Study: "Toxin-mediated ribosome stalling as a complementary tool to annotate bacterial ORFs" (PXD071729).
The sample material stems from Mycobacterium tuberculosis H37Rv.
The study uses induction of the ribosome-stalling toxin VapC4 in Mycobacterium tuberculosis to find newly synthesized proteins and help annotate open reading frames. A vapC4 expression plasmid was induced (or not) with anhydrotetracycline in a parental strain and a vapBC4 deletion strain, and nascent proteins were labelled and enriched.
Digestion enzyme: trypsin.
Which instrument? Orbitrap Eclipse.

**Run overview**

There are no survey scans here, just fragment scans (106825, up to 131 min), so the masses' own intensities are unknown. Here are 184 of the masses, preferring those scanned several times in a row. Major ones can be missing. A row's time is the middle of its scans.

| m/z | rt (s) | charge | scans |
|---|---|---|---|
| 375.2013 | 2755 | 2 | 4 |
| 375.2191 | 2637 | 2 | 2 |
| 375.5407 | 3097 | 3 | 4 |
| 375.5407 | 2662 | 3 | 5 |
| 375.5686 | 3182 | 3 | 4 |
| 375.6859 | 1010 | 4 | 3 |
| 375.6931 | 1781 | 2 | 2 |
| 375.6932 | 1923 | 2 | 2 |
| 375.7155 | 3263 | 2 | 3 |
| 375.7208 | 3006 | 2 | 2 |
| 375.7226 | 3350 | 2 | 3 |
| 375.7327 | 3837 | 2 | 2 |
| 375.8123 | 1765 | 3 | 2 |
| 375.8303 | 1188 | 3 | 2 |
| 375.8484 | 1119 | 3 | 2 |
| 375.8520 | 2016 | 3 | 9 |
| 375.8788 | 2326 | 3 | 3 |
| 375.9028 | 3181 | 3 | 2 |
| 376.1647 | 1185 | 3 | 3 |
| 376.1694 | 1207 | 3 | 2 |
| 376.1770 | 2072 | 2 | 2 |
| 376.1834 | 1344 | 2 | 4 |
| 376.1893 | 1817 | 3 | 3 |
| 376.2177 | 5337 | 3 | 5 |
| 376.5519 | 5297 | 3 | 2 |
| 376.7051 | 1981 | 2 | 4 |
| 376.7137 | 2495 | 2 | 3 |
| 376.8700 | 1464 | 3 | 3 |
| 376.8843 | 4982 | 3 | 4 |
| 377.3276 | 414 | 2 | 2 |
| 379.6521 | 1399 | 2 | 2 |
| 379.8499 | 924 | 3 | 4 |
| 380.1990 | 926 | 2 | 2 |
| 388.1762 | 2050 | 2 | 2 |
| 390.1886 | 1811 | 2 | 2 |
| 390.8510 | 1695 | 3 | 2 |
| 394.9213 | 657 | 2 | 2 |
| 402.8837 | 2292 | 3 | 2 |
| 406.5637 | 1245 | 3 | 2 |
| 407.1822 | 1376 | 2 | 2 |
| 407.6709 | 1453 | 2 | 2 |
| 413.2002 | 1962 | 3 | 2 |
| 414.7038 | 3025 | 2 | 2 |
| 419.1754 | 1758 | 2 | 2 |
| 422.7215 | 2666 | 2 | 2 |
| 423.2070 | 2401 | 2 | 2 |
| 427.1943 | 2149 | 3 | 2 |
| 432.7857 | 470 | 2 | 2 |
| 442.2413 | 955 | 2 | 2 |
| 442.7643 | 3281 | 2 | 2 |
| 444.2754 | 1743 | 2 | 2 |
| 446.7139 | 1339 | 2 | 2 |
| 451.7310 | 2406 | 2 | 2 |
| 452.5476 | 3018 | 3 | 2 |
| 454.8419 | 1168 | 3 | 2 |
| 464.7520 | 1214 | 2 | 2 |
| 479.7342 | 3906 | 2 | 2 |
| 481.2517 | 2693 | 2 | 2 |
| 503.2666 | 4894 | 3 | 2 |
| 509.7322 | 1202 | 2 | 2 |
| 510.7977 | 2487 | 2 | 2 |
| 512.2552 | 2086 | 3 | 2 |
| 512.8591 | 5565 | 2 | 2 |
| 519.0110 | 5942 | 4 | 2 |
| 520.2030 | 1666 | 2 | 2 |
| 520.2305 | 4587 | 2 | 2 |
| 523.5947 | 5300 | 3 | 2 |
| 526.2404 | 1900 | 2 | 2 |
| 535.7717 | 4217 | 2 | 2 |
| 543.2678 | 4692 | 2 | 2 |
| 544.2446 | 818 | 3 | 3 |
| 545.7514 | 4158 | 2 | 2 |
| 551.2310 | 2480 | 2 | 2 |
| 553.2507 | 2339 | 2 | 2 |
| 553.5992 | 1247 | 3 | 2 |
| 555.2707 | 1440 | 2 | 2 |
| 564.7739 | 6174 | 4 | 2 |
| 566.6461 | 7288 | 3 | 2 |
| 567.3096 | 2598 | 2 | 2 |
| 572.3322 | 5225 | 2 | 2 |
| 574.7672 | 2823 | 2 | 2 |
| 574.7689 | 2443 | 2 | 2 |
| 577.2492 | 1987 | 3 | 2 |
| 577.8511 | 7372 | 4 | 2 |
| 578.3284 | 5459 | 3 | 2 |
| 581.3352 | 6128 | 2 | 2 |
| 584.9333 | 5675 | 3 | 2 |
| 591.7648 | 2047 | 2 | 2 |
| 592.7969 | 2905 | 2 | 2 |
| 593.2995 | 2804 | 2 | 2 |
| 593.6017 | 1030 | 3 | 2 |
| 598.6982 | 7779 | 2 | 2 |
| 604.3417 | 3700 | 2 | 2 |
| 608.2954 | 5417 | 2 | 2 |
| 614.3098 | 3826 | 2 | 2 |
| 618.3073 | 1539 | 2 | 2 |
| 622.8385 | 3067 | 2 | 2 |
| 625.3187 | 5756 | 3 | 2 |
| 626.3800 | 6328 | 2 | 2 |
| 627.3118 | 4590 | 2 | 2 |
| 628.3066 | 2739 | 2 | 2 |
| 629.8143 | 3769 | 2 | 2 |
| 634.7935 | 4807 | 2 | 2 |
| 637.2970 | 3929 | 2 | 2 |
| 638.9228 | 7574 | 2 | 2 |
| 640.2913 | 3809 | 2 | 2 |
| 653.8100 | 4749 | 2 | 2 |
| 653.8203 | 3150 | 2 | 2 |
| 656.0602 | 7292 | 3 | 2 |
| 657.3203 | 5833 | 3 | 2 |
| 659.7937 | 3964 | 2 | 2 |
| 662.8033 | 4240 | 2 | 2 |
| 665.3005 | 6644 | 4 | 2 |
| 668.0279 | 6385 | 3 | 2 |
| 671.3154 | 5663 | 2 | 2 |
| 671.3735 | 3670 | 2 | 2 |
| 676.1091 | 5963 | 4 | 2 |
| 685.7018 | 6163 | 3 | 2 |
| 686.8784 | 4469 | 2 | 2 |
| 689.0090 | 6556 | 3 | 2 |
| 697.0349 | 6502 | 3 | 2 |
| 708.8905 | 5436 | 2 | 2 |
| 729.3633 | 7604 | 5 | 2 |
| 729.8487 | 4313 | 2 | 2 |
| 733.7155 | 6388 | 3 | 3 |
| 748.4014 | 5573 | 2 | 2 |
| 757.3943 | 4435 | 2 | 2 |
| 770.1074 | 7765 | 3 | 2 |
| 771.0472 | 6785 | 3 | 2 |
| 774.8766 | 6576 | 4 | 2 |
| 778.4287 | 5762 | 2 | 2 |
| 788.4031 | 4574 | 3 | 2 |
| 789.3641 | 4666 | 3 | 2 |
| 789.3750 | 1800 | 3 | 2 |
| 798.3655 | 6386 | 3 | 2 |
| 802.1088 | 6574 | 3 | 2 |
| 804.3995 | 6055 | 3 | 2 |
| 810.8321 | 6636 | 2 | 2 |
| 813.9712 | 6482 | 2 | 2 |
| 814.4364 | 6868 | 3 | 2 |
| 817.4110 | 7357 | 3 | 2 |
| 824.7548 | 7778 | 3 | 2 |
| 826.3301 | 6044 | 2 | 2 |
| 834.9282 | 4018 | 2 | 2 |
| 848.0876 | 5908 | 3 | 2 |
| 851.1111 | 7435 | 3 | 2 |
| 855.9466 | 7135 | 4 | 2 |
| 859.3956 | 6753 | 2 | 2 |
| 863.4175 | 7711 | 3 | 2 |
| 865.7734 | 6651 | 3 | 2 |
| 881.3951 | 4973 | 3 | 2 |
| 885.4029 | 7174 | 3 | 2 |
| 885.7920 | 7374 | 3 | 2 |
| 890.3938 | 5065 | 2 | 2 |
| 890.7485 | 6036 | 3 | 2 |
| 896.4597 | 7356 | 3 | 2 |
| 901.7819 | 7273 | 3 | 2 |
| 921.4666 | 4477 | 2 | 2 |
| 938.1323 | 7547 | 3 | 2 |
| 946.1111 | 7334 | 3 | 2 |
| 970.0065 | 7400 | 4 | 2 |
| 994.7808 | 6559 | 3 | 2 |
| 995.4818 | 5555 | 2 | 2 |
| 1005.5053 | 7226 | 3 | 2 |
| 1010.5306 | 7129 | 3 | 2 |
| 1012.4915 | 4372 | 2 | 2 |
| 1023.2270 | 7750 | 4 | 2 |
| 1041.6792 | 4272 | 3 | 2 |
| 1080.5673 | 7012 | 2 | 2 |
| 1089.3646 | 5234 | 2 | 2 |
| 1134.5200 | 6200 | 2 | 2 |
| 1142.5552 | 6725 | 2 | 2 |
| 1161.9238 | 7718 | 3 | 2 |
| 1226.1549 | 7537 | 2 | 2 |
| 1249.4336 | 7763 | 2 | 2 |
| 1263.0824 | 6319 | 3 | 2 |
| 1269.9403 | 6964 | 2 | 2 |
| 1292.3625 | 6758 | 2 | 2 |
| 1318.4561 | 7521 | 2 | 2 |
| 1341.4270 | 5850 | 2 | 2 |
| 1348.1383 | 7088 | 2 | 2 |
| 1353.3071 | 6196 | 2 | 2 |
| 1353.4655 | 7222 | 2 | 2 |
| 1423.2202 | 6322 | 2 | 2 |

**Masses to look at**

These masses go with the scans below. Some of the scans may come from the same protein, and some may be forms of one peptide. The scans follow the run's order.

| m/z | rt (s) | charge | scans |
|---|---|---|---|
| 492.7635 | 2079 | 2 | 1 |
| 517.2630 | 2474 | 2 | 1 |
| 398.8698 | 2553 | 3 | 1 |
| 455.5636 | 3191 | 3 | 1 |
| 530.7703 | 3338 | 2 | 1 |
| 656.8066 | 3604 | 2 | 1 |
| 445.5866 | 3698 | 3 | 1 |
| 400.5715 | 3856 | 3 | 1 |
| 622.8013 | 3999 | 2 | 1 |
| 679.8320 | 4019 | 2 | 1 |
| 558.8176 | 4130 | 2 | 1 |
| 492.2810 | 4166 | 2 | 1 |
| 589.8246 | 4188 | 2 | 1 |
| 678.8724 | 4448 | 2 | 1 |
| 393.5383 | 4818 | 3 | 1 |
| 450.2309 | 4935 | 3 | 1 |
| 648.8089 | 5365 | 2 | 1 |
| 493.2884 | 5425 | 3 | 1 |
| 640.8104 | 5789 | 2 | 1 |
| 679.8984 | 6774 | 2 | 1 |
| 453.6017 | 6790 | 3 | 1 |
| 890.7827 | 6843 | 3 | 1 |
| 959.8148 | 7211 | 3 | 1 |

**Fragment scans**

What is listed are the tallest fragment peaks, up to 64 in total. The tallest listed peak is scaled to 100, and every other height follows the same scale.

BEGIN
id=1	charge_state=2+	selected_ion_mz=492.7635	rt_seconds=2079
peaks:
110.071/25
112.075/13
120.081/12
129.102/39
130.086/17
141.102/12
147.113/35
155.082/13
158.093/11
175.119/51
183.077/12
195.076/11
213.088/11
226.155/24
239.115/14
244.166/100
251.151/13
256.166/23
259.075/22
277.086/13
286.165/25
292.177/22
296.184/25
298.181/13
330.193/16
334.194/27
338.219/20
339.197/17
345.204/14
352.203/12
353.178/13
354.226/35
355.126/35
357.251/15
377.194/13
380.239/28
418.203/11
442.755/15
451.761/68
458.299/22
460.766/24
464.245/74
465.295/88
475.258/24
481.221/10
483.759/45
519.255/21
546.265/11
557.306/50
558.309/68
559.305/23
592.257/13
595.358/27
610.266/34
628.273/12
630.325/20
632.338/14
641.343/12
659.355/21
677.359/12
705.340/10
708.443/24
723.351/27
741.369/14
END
Labelled peaks: [(110.07, "imm(H)"), (129.10, "y1-18"), (130.09, "y1-17"), (147.11, "y1"), (213.09, "b2-64"), (226.16, "y2-18"), (244.17, "y2"), (259.08, "b2-18"), (277.09, "b2"), (298.18, "y5^2"), (357.25, "y3"), (458.30, "y4"), (460.77, "precursor-64^2"), (483.76, "precursor-18^2"), (595.36, "y5"), (610.27, "b5-18"), (628.27, "b5"), (677.36, "b6-64"), (708.44, "y6"), (723.35, "b6-18"), (741.37, "b6")]
Leading candidate: EM[Oxidation]LHTLPK
Chance of being right: 99%
Other candidates: none close

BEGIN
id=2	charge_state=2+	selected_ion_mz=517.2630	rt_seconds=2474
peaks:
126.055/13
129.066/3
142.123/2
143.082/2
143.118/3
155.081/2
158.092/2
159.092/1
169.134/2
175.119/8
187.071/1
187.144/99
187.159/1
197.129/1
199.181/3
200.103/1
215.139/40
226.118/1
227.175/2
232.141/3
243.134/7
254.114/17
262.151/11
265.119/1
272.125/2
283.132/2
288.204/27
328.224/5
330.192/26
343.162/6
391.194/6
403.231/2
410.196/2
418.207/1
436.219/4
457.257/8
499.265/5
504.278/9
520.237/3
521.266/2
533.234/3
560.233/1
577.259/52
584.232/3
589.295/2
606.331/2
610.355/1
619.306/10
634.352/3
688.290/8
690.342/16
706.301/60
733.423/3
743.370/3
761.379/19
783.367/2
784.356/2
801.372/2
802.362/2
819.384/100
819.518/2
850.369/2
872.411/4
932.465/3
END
Labelled peaks: [(158.09, "y1-17"), (175.12, "y1"), (187.07, "int(EG)"), (187.14, "a2"), (197.13, "b2-18"), (199.18, "int(LL-28)"), (215.14, "b2"), (227.18, "int(LL)"), (243.13, "int(LE)"), (262.15, "y2"), (328.22, "b3"), (391.19, "y3"), (410.20, "y7^2"), (520.24, "y4"), (560.23, "y5-17"), (577.26, "y5"), (688.29, "y6-18"), (706.30, "y6"), (801.37, "y7-18"), (802.36, "y7-17"), (819.38, "y7"), (932.47, "y8")]
Leading candidate: TLLEGEESR
Chance of being right: 99%
Other candidates: none close

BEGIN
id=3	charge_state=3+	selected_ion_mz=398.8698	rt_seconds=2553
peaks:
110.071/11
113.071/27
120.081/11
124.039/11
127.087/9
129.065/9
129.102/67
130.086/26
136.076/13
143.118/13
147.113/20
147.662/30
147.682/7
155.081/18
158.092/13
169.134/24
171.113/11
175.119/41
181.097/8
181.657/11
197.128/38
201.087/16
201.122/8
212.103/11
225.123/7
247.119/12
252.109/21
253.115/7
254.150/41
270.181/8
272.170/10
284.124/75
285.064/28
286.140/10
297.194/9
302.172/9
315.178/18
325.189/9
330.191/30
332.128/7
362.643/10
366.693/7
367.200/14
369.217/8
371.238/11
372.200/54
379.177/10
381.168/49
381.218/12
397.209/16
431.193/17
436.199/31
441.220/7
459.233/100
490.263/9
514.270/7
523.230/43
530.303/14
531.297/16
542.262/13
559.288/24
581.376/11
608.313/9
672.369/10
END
Labelled peaks: [(120.08, "imm(F)"), (158.09, "y1-17"), (175.12, "y1"), (253.12, "y5-18^2"), (315.18, "y3-64"), (372.20, "y4-64"), (379.18, "y3"), (436.20, "y4"), (459.23, "y5-64"), (523.23, "y5"), (531.30, "a5"), (542.26, "b5-17"), (559.29, "b5"), (672.37, "b6")]
Leading candidate: KFPGEISGGM[Oxidation]R
Chance of being right: 99%
Other candidates: none close

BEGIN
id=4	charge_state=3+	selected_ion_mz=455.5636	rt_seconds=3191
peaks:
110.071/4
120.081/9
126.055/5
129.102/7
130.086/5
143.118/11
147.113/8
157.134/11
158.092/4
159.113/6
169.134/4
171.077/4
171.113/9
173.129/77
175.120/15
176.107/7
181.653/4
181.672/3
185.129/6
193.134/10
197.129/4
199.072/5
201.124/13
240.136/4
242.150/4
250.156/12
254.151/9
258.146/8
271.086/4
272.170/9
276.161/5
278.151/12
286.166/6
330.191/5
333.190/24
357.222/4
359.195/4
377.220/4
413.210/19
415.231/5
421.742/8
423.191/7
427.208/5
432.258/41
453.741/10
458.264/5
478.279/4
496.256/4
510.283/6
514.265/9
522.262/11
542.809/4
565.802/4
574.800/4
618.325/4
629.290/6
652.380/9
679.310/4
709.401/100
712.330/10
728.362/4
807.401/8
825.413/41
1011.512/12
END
Labelled peaks: [(129.10, "y1-18"), (130.09, "y1-17"), (147.11, "y1"), (199.07, "b2-18"), (258.15, "y2-18"), (276.16, "y2"), (359.20, "y3-64"), (413.21, "b7-18^2"), (421.74, "y7-64^2"), (423.19, "y3"), (453.74, "y7^2"), (458.26, "y4-64"), (510.28, "y8^2"), (522.26, "y4"), (542.81, "y9-64^2"), (565.80, "y9-18^2"), (574.80, "y9^2"), (618.33, "y10^2"), (712.33, "b6-18"), (825.41, "b7-18")]
Leading candidate: ESEIRDIVM[Oxidation]EK
Chance of being right: 99%
Other candidates: none close
Another precursor seems to contribute: VAAISVPVDHTEK (3+, m/z 455.92): b2 171.11, b3 242.15, y4 514.27, y5 629.29, y6 728.36, y9 1011.51

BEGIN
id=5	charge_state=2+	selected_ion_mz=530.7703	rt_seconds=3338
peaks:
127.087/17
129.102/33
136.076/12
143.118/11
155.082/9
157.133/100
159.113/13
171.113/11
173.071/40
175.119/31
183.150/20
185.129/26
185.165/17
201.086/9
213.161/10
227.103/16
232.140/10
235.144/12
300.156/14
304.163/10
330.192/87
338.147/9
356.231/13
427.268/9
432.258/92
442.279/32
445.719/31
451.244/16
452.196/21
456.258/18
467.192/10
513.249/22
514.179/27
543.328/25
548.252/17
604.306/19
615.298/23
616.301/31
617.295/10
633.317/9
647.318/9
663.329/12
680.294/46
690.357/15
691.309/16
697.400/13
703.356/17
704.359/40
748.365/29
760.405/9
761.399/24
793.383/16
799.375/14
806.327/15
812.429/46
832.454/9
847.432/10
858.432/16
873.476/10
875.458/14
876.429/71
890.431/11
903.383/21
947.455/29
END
Labelled peaks: [(129.10, "y1-18"), (143.12, "a2"), (171.11, "b2"), (445.72, "y8^2"), (680.29, "y6"), (793.38, "y7"), (890.43, "y8"), (947.46, "y9")]
Leading candidate: IGPIGMSEEK
Chance of being right: 90%
Other candidates: none close
Another precursor seems to contribute: AIDAM[Oxidation]TPIGR (2+, m/z 530.78): y1 175.12, b2 185.13, y2 232.14, b3 300.16, y4 442.28, y5 543.33, y7 761.40, y8 876.43

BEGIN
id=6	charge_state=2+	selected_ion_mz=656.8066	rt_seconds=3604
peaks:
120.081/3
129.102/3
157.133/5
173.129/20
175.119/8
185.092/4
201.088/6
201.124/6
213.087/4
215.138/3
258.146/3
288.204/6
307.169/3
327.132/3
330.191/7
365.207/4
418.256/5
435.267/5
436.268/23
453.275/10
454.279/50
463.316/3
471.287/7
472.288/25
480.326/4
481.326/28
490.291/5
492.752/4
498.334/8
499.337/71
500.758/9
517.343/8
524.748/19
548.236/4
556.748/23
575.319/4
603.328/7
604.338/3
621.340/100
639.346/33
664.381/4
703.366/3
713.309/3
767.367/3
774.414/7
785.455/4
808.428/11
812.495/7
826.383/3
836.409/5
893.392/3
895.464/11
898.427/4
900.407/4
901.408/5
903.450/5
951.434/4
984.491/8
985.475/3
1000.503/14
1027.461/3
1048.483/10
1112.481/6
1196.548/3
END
Labelled peaks: [(120.08, "imm(F)"), (173.13, "a2"), (175.12, "y1"), (201.12, "b2"), (435.27, "y3"), (524.75, "y9-64^2"), (548.24, "y9-17^2"), (556.75, "y9^2"), (836.41, "y7-64"), (900.41, "y7"), (951.43, "y8-64"), (1048.48, "y9-64"), (1112.48, "y9")]
Leading candidate: TVPDNM[Oxidation]GM[Oxidation]LFR
Chance of being right: 90%
Other candidates: none close

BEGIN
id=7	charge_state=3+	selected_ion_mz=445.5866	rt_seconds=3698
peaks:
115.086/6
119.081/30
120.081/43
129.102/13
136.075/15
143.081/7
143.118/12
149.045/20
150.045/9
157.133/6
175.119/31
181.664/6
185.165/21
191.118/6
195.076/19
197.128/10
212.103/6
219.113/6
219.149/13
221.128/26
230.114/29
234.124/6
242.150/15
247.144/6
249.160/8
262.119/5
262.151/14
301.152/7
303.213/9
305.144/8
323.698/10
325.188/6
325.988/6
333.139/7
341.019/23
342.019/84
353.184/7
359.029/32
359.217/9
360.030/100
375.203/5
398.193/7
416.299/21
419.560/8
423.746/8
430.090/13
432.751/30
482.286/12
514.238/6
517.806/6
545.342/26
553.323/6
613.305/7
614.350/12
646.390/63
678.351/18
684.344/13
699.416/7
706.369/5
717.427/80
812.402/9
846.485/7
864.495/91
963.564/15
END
Labelled peaks: [(115.09, "int(AA-28)"), (120.08, "imm(F)"), (143.08, "int(AA)"), (175.12, "y1"), (191.12, "int(FA-28)"), (212.10, "b2-18"), (219.11, "int(FA)"), (219.15, "int(VF-28)"), (230.11, "b2"), (242.15, "int(AAV)"), (247.14, "int(VF)"), (301.15, "b3"), (303.21, "y2"), (323.70, "y5^2"), (359.22, "y6^2"), (416.30, "y3"), (423.75, "y7-18^2"), (432.75, "y7^2"), (482.29, "y8^2"), (517.81, "y9^2"), (545.34, "y4"), (553.32, "y10^2"), (646.39, "y5"), (699.42, "y6-18"), (717.43, "y6"), (846.49, "y7-18"), (864.50, "y7"), (963.56, "y8")]
Leading candidate: TQAAVFATELKR
Chance of being right: 99%
Other candidates: none close

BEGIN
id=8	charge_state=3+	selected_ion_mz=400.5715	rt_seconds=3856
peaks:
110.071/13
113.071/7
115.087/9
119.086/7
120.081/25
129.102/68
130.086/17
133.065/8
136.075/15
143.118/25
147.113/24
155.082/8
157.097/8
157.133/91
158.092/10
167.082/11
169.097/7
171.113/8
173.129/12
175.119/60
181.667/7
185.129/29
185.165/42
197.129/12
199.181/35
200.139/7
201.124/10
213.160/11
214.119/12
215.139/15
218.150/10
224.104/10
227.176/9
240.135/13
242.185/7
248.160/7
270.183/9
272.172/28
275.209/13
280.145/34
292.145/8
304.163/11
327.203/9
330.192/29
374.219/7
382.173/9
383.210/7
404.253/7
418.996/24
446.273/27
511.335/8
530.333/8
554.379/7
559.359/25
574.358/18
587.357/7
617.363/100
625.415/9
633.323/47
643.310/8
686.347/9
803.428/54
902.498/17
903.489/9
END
Labelled peaks: [(129.10, "y1-18"), (130.09, "y1-17"), (147.11, "y1"), (157.13, "a2"), (185.13, "b2"), (270.18, "int(LVG)"), (275.21, "y2"), (327.20, "int(VGLG)"), (404.25, "y3"), (633.32, "y6"), (803.43, "y8"), (902.50, "y9")]
Leading candidate: LALVGLGGDEKK
Chance of being right: 99%
Other candidates: none close

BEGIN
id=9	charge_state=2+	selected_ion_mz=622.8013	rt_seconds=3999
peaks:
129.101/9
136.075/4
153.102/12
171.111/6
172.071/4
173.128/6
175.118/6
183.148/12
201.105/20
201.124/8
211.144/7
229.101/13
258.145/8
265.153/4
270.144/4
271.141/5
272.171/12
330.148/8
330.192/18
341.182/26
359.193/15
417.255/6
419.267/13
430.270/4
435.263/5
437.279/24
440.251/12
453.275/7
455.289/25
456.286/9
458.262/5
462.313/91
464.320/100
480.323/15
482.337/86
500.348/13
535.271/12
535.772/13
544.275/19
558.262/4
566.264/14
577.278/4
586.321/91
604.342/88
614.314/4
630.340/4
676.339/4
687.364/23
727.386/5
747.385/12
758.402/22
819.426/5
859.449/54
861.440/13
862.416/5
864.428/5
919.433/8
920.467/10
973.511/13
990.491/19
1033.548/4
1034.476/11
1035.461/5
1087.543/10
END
Labelled peaks: [(175.12, "y1"), (183.15, "a2"), (211.14, "b2"), (566.26, "y10^2"), (577.28, "y4"), (747.39, "y6"), (862.42, "y7"), (919.43, "y8"), (1034.48, "y9")]
Leading candidate: LPDGN[Deamidated]GIELC[Carbamidomethyl]R
Chance of being right: 90%
Other candidates: none close

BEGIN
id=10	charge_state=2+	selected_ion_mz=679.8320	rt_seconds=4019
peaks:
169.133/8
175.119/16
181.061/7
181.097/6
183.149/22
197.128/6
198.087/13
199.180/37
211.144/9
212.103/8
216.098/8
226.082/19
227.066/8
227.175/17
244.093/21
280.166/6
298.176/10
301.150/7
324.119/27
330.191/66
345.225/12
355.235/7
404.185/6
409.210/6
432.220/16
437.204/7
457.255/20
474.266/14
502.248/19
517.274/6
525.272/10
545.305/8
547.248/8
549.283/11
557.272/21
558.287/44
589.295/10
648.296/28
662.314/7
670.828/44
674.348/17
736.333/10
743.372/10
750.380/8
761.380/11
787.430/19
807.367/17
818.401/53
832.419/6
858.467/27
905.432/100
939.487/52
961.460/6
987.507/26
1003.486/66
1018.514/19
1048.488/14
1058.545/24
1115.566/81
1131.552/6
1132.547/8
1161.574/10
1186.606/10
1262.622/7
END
Labelled peaks: [(175.12, "y1"), (183.15, "int(PL-28)"), (211.14, "int(PL)"), (216.10, "a2"), (226.08, "b2-18"), (227.07, "b2-17"), (244.09, "b2"), (280.17, "int(PLS-18)"), (298.18, "int(PLS)"), (324.12, "b3-17"), (432.22, "y3"), (437.20, "b4-17"), (547.25, "y4"), (549.28, "y10-18^2"), (558.29, "y10^2"), (648.30, "y5"), (670.83, "precursor-18^2"), (743.37, "y6-18"), (761.38, "y6"), (818.40, "y7"), (905.43, "y8"), (1018.51, "y9"), (1115.57, "y10")]
Leading candidate: QDPLSGLTDQER
Chance of being right: 99%
Other candidates: none close
Another precursor seems to contribute: ATGAAEAIEAEGLR (2+, m/z 679.85): b4 301.15, y3 345.23, y4 474.27, y5 545.31, y6 674.35, y7 787.43, y8 858.47, y9 987.51, y10 1058.55, y12 1186.61

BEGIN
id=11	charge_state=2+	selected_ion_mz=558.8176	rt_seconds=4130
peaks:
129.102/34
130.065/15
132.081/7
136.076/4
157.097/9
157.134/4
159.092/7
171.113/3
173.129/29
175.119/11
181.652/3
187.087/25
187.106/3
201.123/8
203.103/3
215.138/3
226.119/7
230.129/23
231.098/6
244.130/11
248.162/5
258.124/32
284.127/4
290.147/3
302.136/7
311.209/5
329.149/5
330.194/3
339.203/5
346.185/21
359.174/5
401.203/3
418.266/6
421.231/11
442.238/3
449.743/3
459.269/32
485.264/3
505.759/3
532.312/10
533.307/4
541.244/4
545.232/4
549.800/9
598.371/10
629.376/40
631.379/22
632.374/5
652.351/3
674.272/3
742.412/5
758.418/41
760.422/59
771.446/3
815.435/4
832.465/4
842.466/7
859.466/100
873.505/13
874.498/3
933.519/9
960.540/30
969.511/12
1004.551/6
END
Labelled peaks: [(129.10, "a2"), (157.10, "b2"), (226.12, "b3-18"), (244.13, "b3"), (248.16, "y2"), (339.20, "b4-18"), (418.27, "y4"), (532.31, "y5"), (631.38, "y6"), (742.41, "y7-18"), (760.42, "y7"), (873.51, "y8"), (960.54, "y9")]
Leading candidate: GVSIEVNGLTK
Chance of being right: 99%
Other candidates: none close
Another precursor seems to contribute: AWTEAVIGNR (2+, m/z 558.79): y1 175.12, b2 258.12, y3 346.19, b3 359.17, y4 459.27, y6 629.38, y7 758.42, y8 859.47

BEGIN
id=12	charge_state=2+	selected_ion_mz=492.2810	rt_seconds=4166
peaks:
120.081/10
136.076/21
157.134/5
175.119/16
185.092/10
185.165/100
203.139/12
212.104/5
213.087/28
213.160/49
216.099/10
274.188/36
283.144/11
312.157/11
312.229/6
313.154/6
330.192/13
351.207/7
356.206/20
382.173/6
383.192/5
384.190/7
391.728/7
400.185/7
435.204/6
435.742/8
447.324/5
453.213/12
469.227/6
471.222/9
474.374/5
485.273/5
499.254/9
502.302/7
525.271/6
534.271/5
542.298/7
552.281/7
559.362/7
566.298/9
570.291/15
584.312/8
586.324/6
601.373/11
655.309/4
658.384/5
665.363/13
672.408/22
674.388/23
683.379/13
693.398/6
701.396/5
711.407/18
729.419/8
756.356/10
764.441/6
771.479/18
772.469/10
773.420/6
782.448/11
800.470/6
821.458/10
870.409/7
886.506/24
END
Labelled peaks: [(175.12, "y1"), (185.09, "a2"), (213.09, "b2"), (274.19, "y2"), (312.16, "b3"), (383.19, "b4"), (485.27, "y4-17"), (502.30, "y4"), (601.37, "y5"), (672.41, "y6"), (771.48, "y7"), (886.51, "y8")]
Leading candidate: PDVAVLDVR
Chance of being right: 99%
Other candidates: none close

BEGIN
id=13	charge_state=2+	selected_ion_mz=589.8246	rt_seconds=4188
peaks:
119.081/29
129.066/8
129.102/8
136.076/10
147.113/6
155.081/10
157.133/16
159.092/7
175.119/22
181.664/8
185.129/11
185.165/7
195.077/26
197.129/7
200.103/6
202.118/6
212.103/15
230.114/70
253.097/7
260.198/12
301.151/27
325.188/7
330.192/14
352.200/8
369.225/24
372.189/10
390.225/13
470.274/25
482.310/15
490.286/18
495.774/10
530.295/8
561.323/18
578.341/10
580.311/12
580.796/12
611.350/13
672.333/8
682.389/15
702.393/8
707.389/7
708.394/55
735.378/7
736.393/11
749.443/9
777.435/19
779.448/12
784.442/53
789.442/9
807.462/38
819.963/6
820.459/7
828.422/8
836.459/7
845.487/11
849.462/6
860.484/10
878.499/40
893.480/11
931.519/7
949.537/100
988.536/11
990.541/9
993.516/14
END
Compared with scan 7, the neutral mass is about 156.10 Da lighter. Recurring here: scan 7's b2 and b3. Moved by the same mass: scan 7's y2 to 147.11 (y1 here), y3 to 260.20 (y2 here), y5 to 490.29 (y4 here), y6 to 561.32 (y5 here), y7 to 708.39 (y6 here).
Labelled peaks: [(129.10, "y1-18"), (147.11, "y1"), (202.12, "a2"), (212.10, "b2-18"), (230.11, "b2"), (260.20, "y2"), (301.15, "b3"), (372.19, "b4"), (490.29, "y4"), (530.30, "y10-18^2"), (561.32, "y5"), (672.33, "b7-17"), (708.39, "y6"), (807.46, "y7"), (860.48, "y8-18"), (878.50, "y8"), (931.52, "y9-18"), (949.54, "y9")]
Leading candidate: TQAAVFATELK
Chance of being right: 99%
Other candidates: none close
Another precursor seems to contribute: GAAPGRPVAPGGPAELPPR (3+, m/z 589.66): b2 129.07, y1 175.12, b3 200.10, y3 369.23, y4 482.31, y5 611.35, y6 682.39, b9 777.44, y7 779.45, y8 836.46, y9 893.48, b12 988.54, y10 990.54

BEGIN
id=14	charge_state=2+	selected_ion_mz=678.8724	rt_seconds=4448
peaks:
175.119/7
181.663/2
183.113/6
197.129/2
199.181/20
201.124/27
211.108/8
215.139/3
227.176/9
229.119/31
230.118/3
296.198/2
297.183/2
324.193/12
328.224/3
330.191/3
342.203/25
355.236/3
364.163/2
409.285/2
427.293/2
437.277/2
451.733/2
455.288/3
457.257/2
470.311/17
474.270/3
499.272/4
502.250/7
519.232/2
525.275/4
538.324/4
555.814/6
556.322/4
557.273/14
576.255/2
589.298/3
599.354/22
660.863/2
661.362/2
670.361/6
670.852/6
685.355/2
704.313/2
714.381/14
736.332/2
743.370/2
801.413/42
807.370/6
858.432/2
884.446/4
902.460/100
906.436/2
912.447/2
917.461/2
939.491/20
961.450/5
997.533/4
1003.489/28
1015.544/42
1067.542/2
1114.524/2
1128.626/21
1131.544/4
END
Labelled peaks: [(175.12, "y1"), (197.13, "int(PV)"), (201.12, "a2"), (211.11, "b2-18"), (215.14, "int(LT)"), (229.12, "b2"), (296.20, "int(PVV)"), (324.19, "b3-18"), (328.22, "int(LLT)"), (342.20, "b3"), (427.29, "a4"), (437.28, "b4-18"), (451.73, "y8^2"), (455.29, "b4"), (470.31, "y4"), (499.27, "y9-18^2"), (538.32, "b5-18"), (555.81, "y10-18^2"), (599.35, "y5"), (670.36, "precursor-17^2"), (714.38, "y6"), (801.41, "y7"), (884.45, "y8-18"), (902.46, "y8"), (997.53, "y9-18"), (1015.54, "y9"), (1128.63, "y10")]
Leading candidate: EVLLTSDEPVVR
Chance of being right: 99%
Other candidates: none close
Another precursor seems to contribute: LIQPVAM[Oxidation]DEGLR (2+, m/z 679.36): b2 227.18, b3 355.24, y4 474.27, y5 589.30, y6 736.33, y7 807.37, y8 906.44, y9 1003.49, y10 1131.54

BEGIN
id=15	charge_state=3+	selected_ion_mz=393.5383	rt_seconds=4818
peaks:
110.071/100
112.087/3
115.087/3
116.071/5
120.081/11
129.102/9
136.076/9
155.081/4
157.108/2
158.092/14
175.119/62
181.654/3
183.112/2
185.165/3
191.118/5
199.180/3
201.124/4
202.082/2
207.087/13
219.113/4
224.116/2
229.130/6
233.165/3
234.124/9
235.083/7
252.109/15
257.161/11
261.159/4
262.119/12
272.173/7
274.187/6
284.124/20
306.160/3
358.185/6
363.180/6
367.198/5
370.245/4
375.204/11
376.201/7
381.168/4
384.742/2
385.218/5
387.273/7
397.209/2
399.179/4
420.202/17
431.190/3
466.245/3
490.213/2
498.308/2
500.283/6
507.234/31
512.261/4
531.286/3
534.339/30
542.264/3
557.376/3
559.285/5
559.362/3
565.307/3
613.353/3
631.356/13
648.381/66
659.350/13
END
Against scan 3, the neutral mass is about 15.99 Da lighter. Recurring here: scan 3's b5 and y1. Moved by the same mass: scan 3's y3 to 363.18, y4 to 420.20, y5 to 507.23.
Labelled peaks: [(112.09, "imm(R-17)"), (120.08, "imm(F)"), (157.11, "y1-18"), (158.09, "y1-17"), (175.12, "y1"), (202.08, "int(SGG)"), (284.12, "int(PGE)"), (306.16, "y2"), (363.18, "y3"), (397.21, "int(PGEI)"), (420.20, "y4"), (431.19, "int(FPGE)"), (507.23, "y5"), (542.26, "b5-17"), (559.29, "b5")]
Leading candidate: KFPGEISGGMR
Chance of being right: 99%
Other candidates: none close

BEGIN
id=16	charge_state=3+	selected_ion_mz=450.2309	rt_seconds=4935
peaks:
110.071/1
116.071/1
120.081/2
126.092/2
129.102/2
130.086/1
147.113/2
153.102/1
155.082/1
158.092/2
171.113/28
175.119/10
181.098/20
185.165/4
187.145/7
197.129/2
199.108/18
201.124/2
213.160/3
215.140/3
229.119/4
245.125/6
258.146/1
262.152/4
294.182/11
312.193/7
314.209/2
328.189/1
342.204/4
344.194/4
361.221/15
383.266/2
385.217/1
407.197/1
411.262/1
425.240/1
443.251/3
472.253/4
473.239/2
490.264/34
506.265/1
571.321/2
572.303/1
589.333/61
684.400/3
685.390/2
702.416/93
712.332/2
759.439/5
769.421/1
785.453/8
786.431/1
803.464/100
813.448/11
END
Compared with scan 4, the neutral mass is about 16.00 Da lighter. Shared peaks include that scan's y1. Moved by the same mass: that scan's y3 to 407.20, y4 to 506.27.
Labelled peaks: [(129.10, "y1-18"), (130.09, "y1-17"), (147.11, "y1"), (245.13, "y4-17^2"), (258.15, "y2-18"), (407.20, "y3"), (506.27, "y4"), (712.33, "b6-18")]
Leading candidate: ESEIRDIVMEK
Chance of being right: 90%
Other candidates: none close

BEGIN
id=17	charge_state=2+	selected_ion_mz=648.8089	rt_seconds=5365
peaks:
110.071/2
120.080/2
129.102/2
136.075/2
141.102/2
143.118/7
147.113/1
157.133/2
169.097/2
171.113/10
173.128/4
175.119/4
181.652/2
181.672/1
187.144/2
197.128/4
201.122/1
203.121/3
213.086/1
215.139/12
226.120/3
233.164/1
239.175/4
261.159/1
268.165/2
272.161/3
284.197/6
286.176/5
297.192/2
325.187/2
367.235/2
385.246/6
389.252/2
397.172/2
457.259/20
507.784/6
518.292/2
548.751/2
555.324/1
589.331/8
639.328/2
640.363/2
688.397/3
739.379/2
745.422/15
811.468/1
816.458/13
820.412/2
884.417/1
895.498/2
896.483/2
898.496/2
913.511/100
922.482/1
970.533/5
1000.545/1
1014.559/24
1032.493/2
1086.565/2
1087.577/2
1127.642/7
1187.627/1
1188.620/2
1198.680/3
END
Against scan 6, this peptide measures about 16.00 Da lighter. The peaks in common include that scan's b2 and y1. Moved by the same mass, divided by the ion's charge: that scan's y7 to 884.42, y9^2 to 548.75.
Labelled peaks: [(120.08, "imm(F)"), (173.13, "a2"), (175.12, "y1"), (201.12, "b2"), (548.75, "y9^2"), (639.33, "y5"), (820.41, "y7-64"), (884.42, "y7"), (1032.49, "y9-64")]
Leading candidate: TVPDNMGM[Oxidation]LFR
Chance of being right: 85%
Other candidates: something unlisted (15%)
Another precursor seems to contribute: VAITPAGVAELTR (2+, m/z 649.38): b2 171.11, b3 284.20, b4 385.25, y3 389.25, y4 518.29, y5 589.33, y6 688.40, y7 745.42, y8 816.46, y9 913.51, y10 1014.56, y11 1127.64, y12 1198.68

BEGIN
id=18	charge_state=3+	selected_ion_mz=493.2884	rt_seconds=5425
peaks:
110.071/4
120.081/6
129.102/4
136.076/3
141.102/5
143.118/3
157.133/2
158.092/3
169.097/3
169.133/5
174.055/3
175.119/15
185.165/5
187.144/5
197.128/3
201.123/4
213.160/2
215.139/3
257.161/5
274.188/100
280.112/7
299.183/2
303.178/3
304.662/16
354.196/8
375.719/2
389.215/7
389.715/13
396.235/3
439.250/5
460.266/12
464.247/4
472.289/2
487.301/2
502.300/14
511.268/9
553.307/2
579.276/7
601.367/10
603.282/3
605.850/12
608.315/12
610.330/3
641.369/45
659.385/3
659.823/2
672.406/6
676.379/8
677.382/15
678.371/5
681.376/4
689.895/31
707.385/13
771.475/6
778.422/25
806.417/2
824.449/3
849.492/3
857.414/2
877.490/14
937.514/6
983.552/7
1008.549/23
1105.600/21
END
Relative to scan 12, this peptide measures about 494.30 Da heavier. The peaks in common include scan 12's y1, y2, y4, y5, y6 and y7. Shifted by that mass: that scan's b2 to 707.39 (b7 here), b4 to 877.49 (b9 here).
Labelled peaks: [(141.10, "int(PA-28)"), (158.09, "y1-17"), (169.10, "int(PA)"), (169.13, "a2"), (175.12, "y1"), (185.17, "int(VL-28)"), (197.13, "b2"), (213.16, "int(VL)"), (257.16, "y2-17"), (274.19, "y2"), (299.18, "int(AAR)"), (354.20, "b7^2"), (389.22, "y3"), (396.24, "int(PAAR)"), (439.25, "b9^2"), (460.27, "y13^3"), (502.30, "y4"), (601.37, "y5"), (605.85, "y11^2"), (608.32, "int(PAARPD)"), (641.37, "y12^2"), (672.41, "y6"), (681.38, "y13-17^2"), (689.90, "y13^2"), (707.39, "b7"), (771.48, "y7"), (849.49, "a9"), (877.49, "b9"), (983.55, "y9")]
Leading candidate: VPAARPDVAVLDVR
Chance of being right: 99%
Other candidates: none close

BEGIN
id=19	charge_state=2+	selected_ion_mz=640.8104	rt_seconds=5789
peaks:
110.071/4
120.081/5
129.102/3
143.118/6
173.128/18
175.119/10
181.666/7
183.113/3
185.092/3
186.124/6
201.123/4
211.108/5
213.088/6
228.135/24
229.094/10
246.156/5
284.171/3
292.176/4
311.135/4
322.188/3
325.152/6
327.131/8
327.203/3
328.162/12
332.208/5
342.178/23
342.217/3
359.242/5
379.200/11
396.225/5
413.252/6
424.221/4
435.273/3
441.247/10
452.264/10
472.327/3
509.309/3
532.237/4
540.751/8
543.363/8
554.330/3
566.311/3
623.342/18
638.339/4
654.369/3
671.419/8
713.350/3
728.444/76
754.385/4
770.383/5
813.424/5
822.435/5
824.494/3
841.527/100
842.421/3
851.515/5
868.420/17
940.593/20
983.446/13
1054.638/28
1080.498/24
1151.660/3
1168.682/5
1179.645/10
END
Relative to scan 17, this peptide measures about 16.00 Da lighter. Recurring here: scan 17's b2 and y1. Shifted by that mass, divided by the ion's charge: scan 17's y5 to 623.34, y7 to 868.42, y9^2 to 540.75.
Labelled peaks: [(120.08, "imm(F)"), (173.13, "a2"), (175.12, "y1"), (183.11, "b2-18"), (201.12, "b2"), (322.19, "y2"), (327.13, "int(PDN)"), (435.27, "y3"), (532.24, "y9-17^2"), (540.75, "y9^2"), (566.31, "y4"), (623.34, "y5"), (868.42, "y7"), (983.45, "y8"), (1080.50, "y9")]
Leading candidate: TVPDNMGMLFR
Chance of being right: 99%
Other candidates: none close
Another precursor seems to contribute: INNVLGQALLAR (2+, m/z 641.39): b2 228.14, y2 246.16, b3 342.18, y3 359.24, b4 441.25, y4 472.33, y5 543.36, b5 554.33, y6 671.42, y7 728.44, y8 841.53, y9 940.59, y10 1054.64, y11 1168.68

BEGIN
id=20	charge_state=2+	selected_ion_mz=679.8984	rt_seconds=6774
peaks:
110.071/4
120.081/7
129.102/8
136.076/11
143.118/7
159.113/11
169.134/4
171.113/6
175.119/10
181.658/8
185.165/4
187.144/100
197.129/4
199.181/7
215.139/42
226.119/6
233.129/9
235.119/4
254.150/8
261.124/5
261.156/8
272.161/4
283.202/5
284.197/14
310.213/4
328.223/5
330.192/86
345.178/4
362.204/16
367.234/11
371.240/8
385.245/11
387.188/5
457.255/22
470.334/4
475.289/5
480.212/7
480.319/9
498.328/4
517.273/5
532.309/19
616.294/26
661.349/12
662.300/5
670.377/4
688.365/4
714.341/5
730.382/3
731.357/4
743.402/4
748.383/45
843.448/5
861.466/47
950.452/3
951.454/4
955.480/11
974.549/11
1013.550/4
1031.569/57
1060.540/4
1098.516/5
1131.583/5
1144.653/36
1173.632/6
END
Labelled peaks: [(129.10, "y1-18"), (143.12, "int(LG-28)"), (171.11, "int(LG)"), (187.14, "a2"), (197.13, "b2-18"), (215.14, "b2"), (254.15, "int(GLT-18)"), (261.16, "y2"), (272.16, "int(GLT)"), (284.20, "int(LLG)"), (310.21, "b3-18"), (328.22, "b3"), (345.18, "y3-17"), (362.20, "y3"), (367.23, "b4-18"), (385.25, "b4"), (387.19, "int(LSEG)"), (470.33, "a5"), (475.29, "y4"), (480.32, "b5-18"), (498.33, "b5"), (532.31, "y5"), (661.35, "y6"), (730.38, "y7-18"), (731.36, "y7-17"), (748.38, "y7"), (843.45, "y8-18"), (861.47, "y8"), (974.55, "y9"), (1013.55, "y10-18"), (1031.57, "y10"), (1144.65, "y11")]
Leading candidate: TLLGLLSEGLTNK
Chance of being right: 99%
Other candidates: none close

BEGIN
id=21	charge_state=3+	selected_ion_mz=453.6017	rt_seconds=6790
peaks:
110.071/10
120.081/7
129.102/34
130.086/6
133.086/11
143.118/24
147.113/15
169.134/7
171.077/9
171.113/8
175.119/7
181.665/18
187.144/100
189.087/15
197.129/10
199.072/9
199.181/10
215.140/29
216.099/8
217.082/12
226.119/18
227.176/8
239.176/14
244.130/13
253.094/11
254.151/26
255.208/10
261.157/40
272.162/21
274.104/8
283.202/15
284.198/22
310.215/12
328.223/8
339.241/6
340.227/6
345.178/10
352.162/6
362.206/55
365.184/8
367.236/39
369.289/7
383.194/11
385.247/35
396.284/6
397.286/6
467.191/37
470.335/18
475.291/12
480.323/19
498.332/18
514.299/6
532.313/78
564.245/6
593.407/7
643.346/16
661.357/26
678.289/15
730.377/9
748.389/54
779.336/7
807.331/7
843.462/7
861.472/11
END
Same neutral mass as scan 20, at another charge and at about the same time. The peaks in common include scan 20's b5, y2, y3, y4, y5, y6, y7 and y8.
Labelled peaks: [(129.10, "y1-18"), (130.09, "y1-17"), (143.12, "int(LG-28)"), (147.11, "y1"), (171.11, "int(LG)"), (187.14, "a2"), (189.09, "int(SE-28)"), (197.13, "b2-18"), (199.07, "int(SE-18)"), (199.18, "int(LL-28)"), (215.14, "b2"), (216.10, "int(TN)"), (217.08, "int(SE)"), (227.18, "int(LL)"), (244.13, "y2-17"), (254.15, "int(GLT-18)"), (261.16, "y2"), (272.16, "int(GLT)"), (274.10, "int(SEG)"), (284.20, "int(LLG)"), (310.22, "b3-18"), (328.22, "b3"), (345.18, "y3-17"), (362.21, "y3"), (367.24, "b4-18"), (385.25, "b4"), (397.29, "int(LLGL)"), (470.34, "a5"), (475.29, "y4"), (480.32, "b5-18"), (498.33, "b5"), (514.30, "y5-18"), (532.31, "y5"), (593.41, "b6-18"), (643.35, "y6-18"), (661.36, "y6"), (730.38, "y7-18"), (748.39, "y7"), (843.46, "y8-18"), (861.47, "y8")]
Leading candidate: TLLGLLSEGLTNK
Chance of being right: 99%
Other candidates: none close

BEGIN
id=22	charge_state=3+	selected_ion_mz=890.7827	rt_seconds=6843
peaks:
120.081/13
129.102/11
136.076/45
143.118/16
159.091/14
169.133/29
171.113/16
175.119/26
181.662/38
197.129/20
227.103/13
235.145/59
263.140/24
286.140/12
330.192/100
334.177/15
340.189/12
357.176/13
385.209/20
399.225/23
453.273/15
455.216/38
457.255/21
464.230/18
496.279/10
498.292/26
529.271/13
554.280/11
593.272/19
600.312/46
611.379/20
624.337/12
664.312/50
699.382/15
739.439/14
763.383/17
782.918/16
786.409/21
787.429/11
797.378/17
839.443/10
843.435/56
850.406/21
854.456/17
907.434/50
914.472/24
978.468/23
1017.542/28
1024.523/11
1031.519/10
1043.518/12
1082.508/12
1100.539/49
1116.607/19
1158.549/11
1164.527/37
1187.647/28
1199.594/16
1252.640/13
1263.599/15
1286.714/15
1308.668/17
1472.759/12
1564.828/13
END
Labelled peaks: [(143.12, "a2"), (171.11, "b2"), (175.12, "y1"), (286.14, "int(VGE)"), (340.19, "int(PEL)"), (357.18, "int(LGAD)"), (385.21, "b4"), (399.23, "int(DLLG)"), (455.22, "int(DPEL)"), (464.23, "y4"), (498.29, "b5"), (529.27, "y5-64"), (554.28, "int(PELDV)"), (593.27, "y5"), (600.31, "y6-64"), (611.38, "b6"), (664.31, "y6"), (699.38, "y7-64"), (739.44, "b8"), (763.38, "y7"), (786.41, "y8-64"), (843.44, "y9-64"), (850.41, "y8"), (854.46, "b9"), (907.43, "y9"), (914.47, "y10-64"), (978.47, "y10"), (1043.52, "y11-64"), (1100.54, "y12-64"), (1164.53, "y12"), (1263.60, "y13"), (1308.67, "b13")]
Leading candidate: GLVDLLGADPELDVVGEAGSVAEAM[Oxidation]AR
Chance of being right: 99%
Other candidates: none close

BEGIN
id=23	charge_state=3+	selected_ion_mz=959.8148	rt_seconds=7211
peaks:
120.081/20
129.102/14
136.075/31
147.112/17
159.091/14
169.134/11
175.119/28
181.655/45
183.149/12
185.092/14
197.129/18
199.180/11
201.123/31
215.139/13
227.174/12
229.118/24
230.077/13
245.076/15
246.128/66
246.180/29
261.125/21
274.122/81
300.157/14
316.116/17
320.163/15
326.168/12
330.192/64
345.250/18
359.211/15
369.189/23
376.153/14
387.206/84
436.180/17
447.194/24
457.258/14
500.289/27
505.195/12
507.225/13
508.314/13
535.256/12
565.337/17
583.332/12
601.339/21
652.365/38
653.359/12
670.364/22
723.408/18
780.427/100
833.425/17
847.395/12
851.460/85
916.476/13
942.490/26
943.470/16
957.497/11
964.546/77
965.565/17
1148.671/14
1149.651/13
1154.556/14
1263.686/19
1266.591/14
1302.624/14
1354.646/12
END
Labelled peaks: [(129.10, "y1-18"), (136.08, "imm(Y)"), (147.11, "y1"), (197.13, "int(LT-18)"), (199.18, "int(LI-28)"), (201.12, "int(LD-28)"), (215.14, "int(LT)"), (227.17, "int(LI)"), (229.12, "int(LD)"), (245.08, "int(DE)"), (246.13, "a2"), (246.18, "y2"), (261.13, "int(M[Oxidation]L)"), (274.12, "b2"), (300.16, "int(LDA)"), (316.12, "int(DEA)"), (320.16, "int(GYV)"), (345.25, "y3"), (359.21, "a3"), (369.19, "b3-18"), (376.15, "int(M[Oxidation]LD)"), (387.21, "b3"), (447.19, "int(AM[Oxidation]LD)"), (500.29, "b4"), (508.31, "y4"), (565.34, "y5"), (583.33, "b5-18"), (601.34, "b5"), (652.37, "y6"), (670.36, "b6-18"), (723.41, "y7"), (780.43, "y8"), (833.43, "b7-18"), (851.46, "y9"), (964.55, "y10"), (1148.67, "y12"), (1154.56, "b10"), (1263.69, "y13")]
Leading candidate: C[Carbamidomethyl]LILTSYTSDEAM[Oxidation]LDAILAGASGYVVK
Chance of being right: 99%
Other candidates: none close

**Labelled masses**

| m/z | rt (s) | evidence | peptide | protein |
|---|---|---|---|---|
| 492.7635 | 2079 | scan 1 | EM[Oxidation]LHTLPK | mkl |
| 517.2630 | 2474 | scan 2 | TLLEGEESR | KRT1 of Homo sapiens (or a close relative), a contaminant |
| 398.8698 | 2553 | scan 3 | KFPGEISGGM[Oxidation]R | mkl |
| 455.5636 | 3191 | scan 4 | ESEIRDIVM[Oxidation]EK | mkl |
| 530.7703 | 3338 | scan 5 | IGPIGMSEEK | mkl |
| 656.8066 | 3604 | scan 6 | TVPDNM[Oxidation]GM[Oxidation]LFR | mkl |
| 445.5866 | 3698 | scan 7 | TQAAVFATELKR | devR |
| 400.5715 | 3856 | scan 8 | LALVGLGGDEKK | mkl |
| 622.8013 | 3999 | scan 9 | LPDGN[Deamidated]GIELC[Carbamidomethyl]R | devR |
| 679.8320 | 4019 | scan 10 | QDPLSGLTDQER | devR |
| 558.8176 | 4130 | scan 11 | GVSIEVNGLTK | mkl |
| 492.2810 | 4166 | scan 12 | PDVAVLDVR | devR |
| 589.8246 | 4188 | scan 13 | TQAAVFATELK | devR |
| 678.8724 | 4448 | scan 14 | EVLLTSDEPVVR | mkl |
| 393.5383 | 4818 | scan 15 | KFPGEISGGMR | mkl |
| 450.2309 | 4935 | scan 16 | ESEIRDIVMEK | mkl |
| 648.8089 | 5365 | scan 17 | TVPDNMGM[Oxidation]LFR | mkl |
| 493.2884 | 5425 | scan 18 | VPAARPDVAVLDVR | devR |
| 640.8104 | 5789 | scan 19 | TVPDNMGMLFR | mkl |
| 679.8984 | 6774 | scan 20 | TLLGLLSEGLTNK | devR |
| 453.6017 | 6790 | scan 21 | TLLGLLSEGLTNK | devR |
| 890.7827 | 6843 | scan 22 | GLVDLLGADPELDVVGEAGSVAEAM[Oxidation]AR | devR |
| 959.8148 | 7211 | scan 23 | C[Carbamidomethyl]LILTSYTSDEAM[Oxidation]LDAILAGASGYVVK | devR |

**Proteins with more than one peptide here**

- Scans 1, 3, 4, 5, 6, 8, 11, 14, 15, 16, 17 and 19: 8 peptides of Probable ribonucleotide transport ATP-binding protein mkl (mkl, P9WQL5). These scans cover residues 25-35, 137-169, 229-239, 249-260, 268-277 and 329-336 of its 359 residues.
- Scans 7, 9, 10, 12, 13, 18, 20, 21, 22 and 23: 9 peptides of DNA-binding transcriptional activator DevR/DosR (devR, P9WMF9). These scans cover residues 16-67, 78-104, 144-168 and 198-209 of its 217 residues.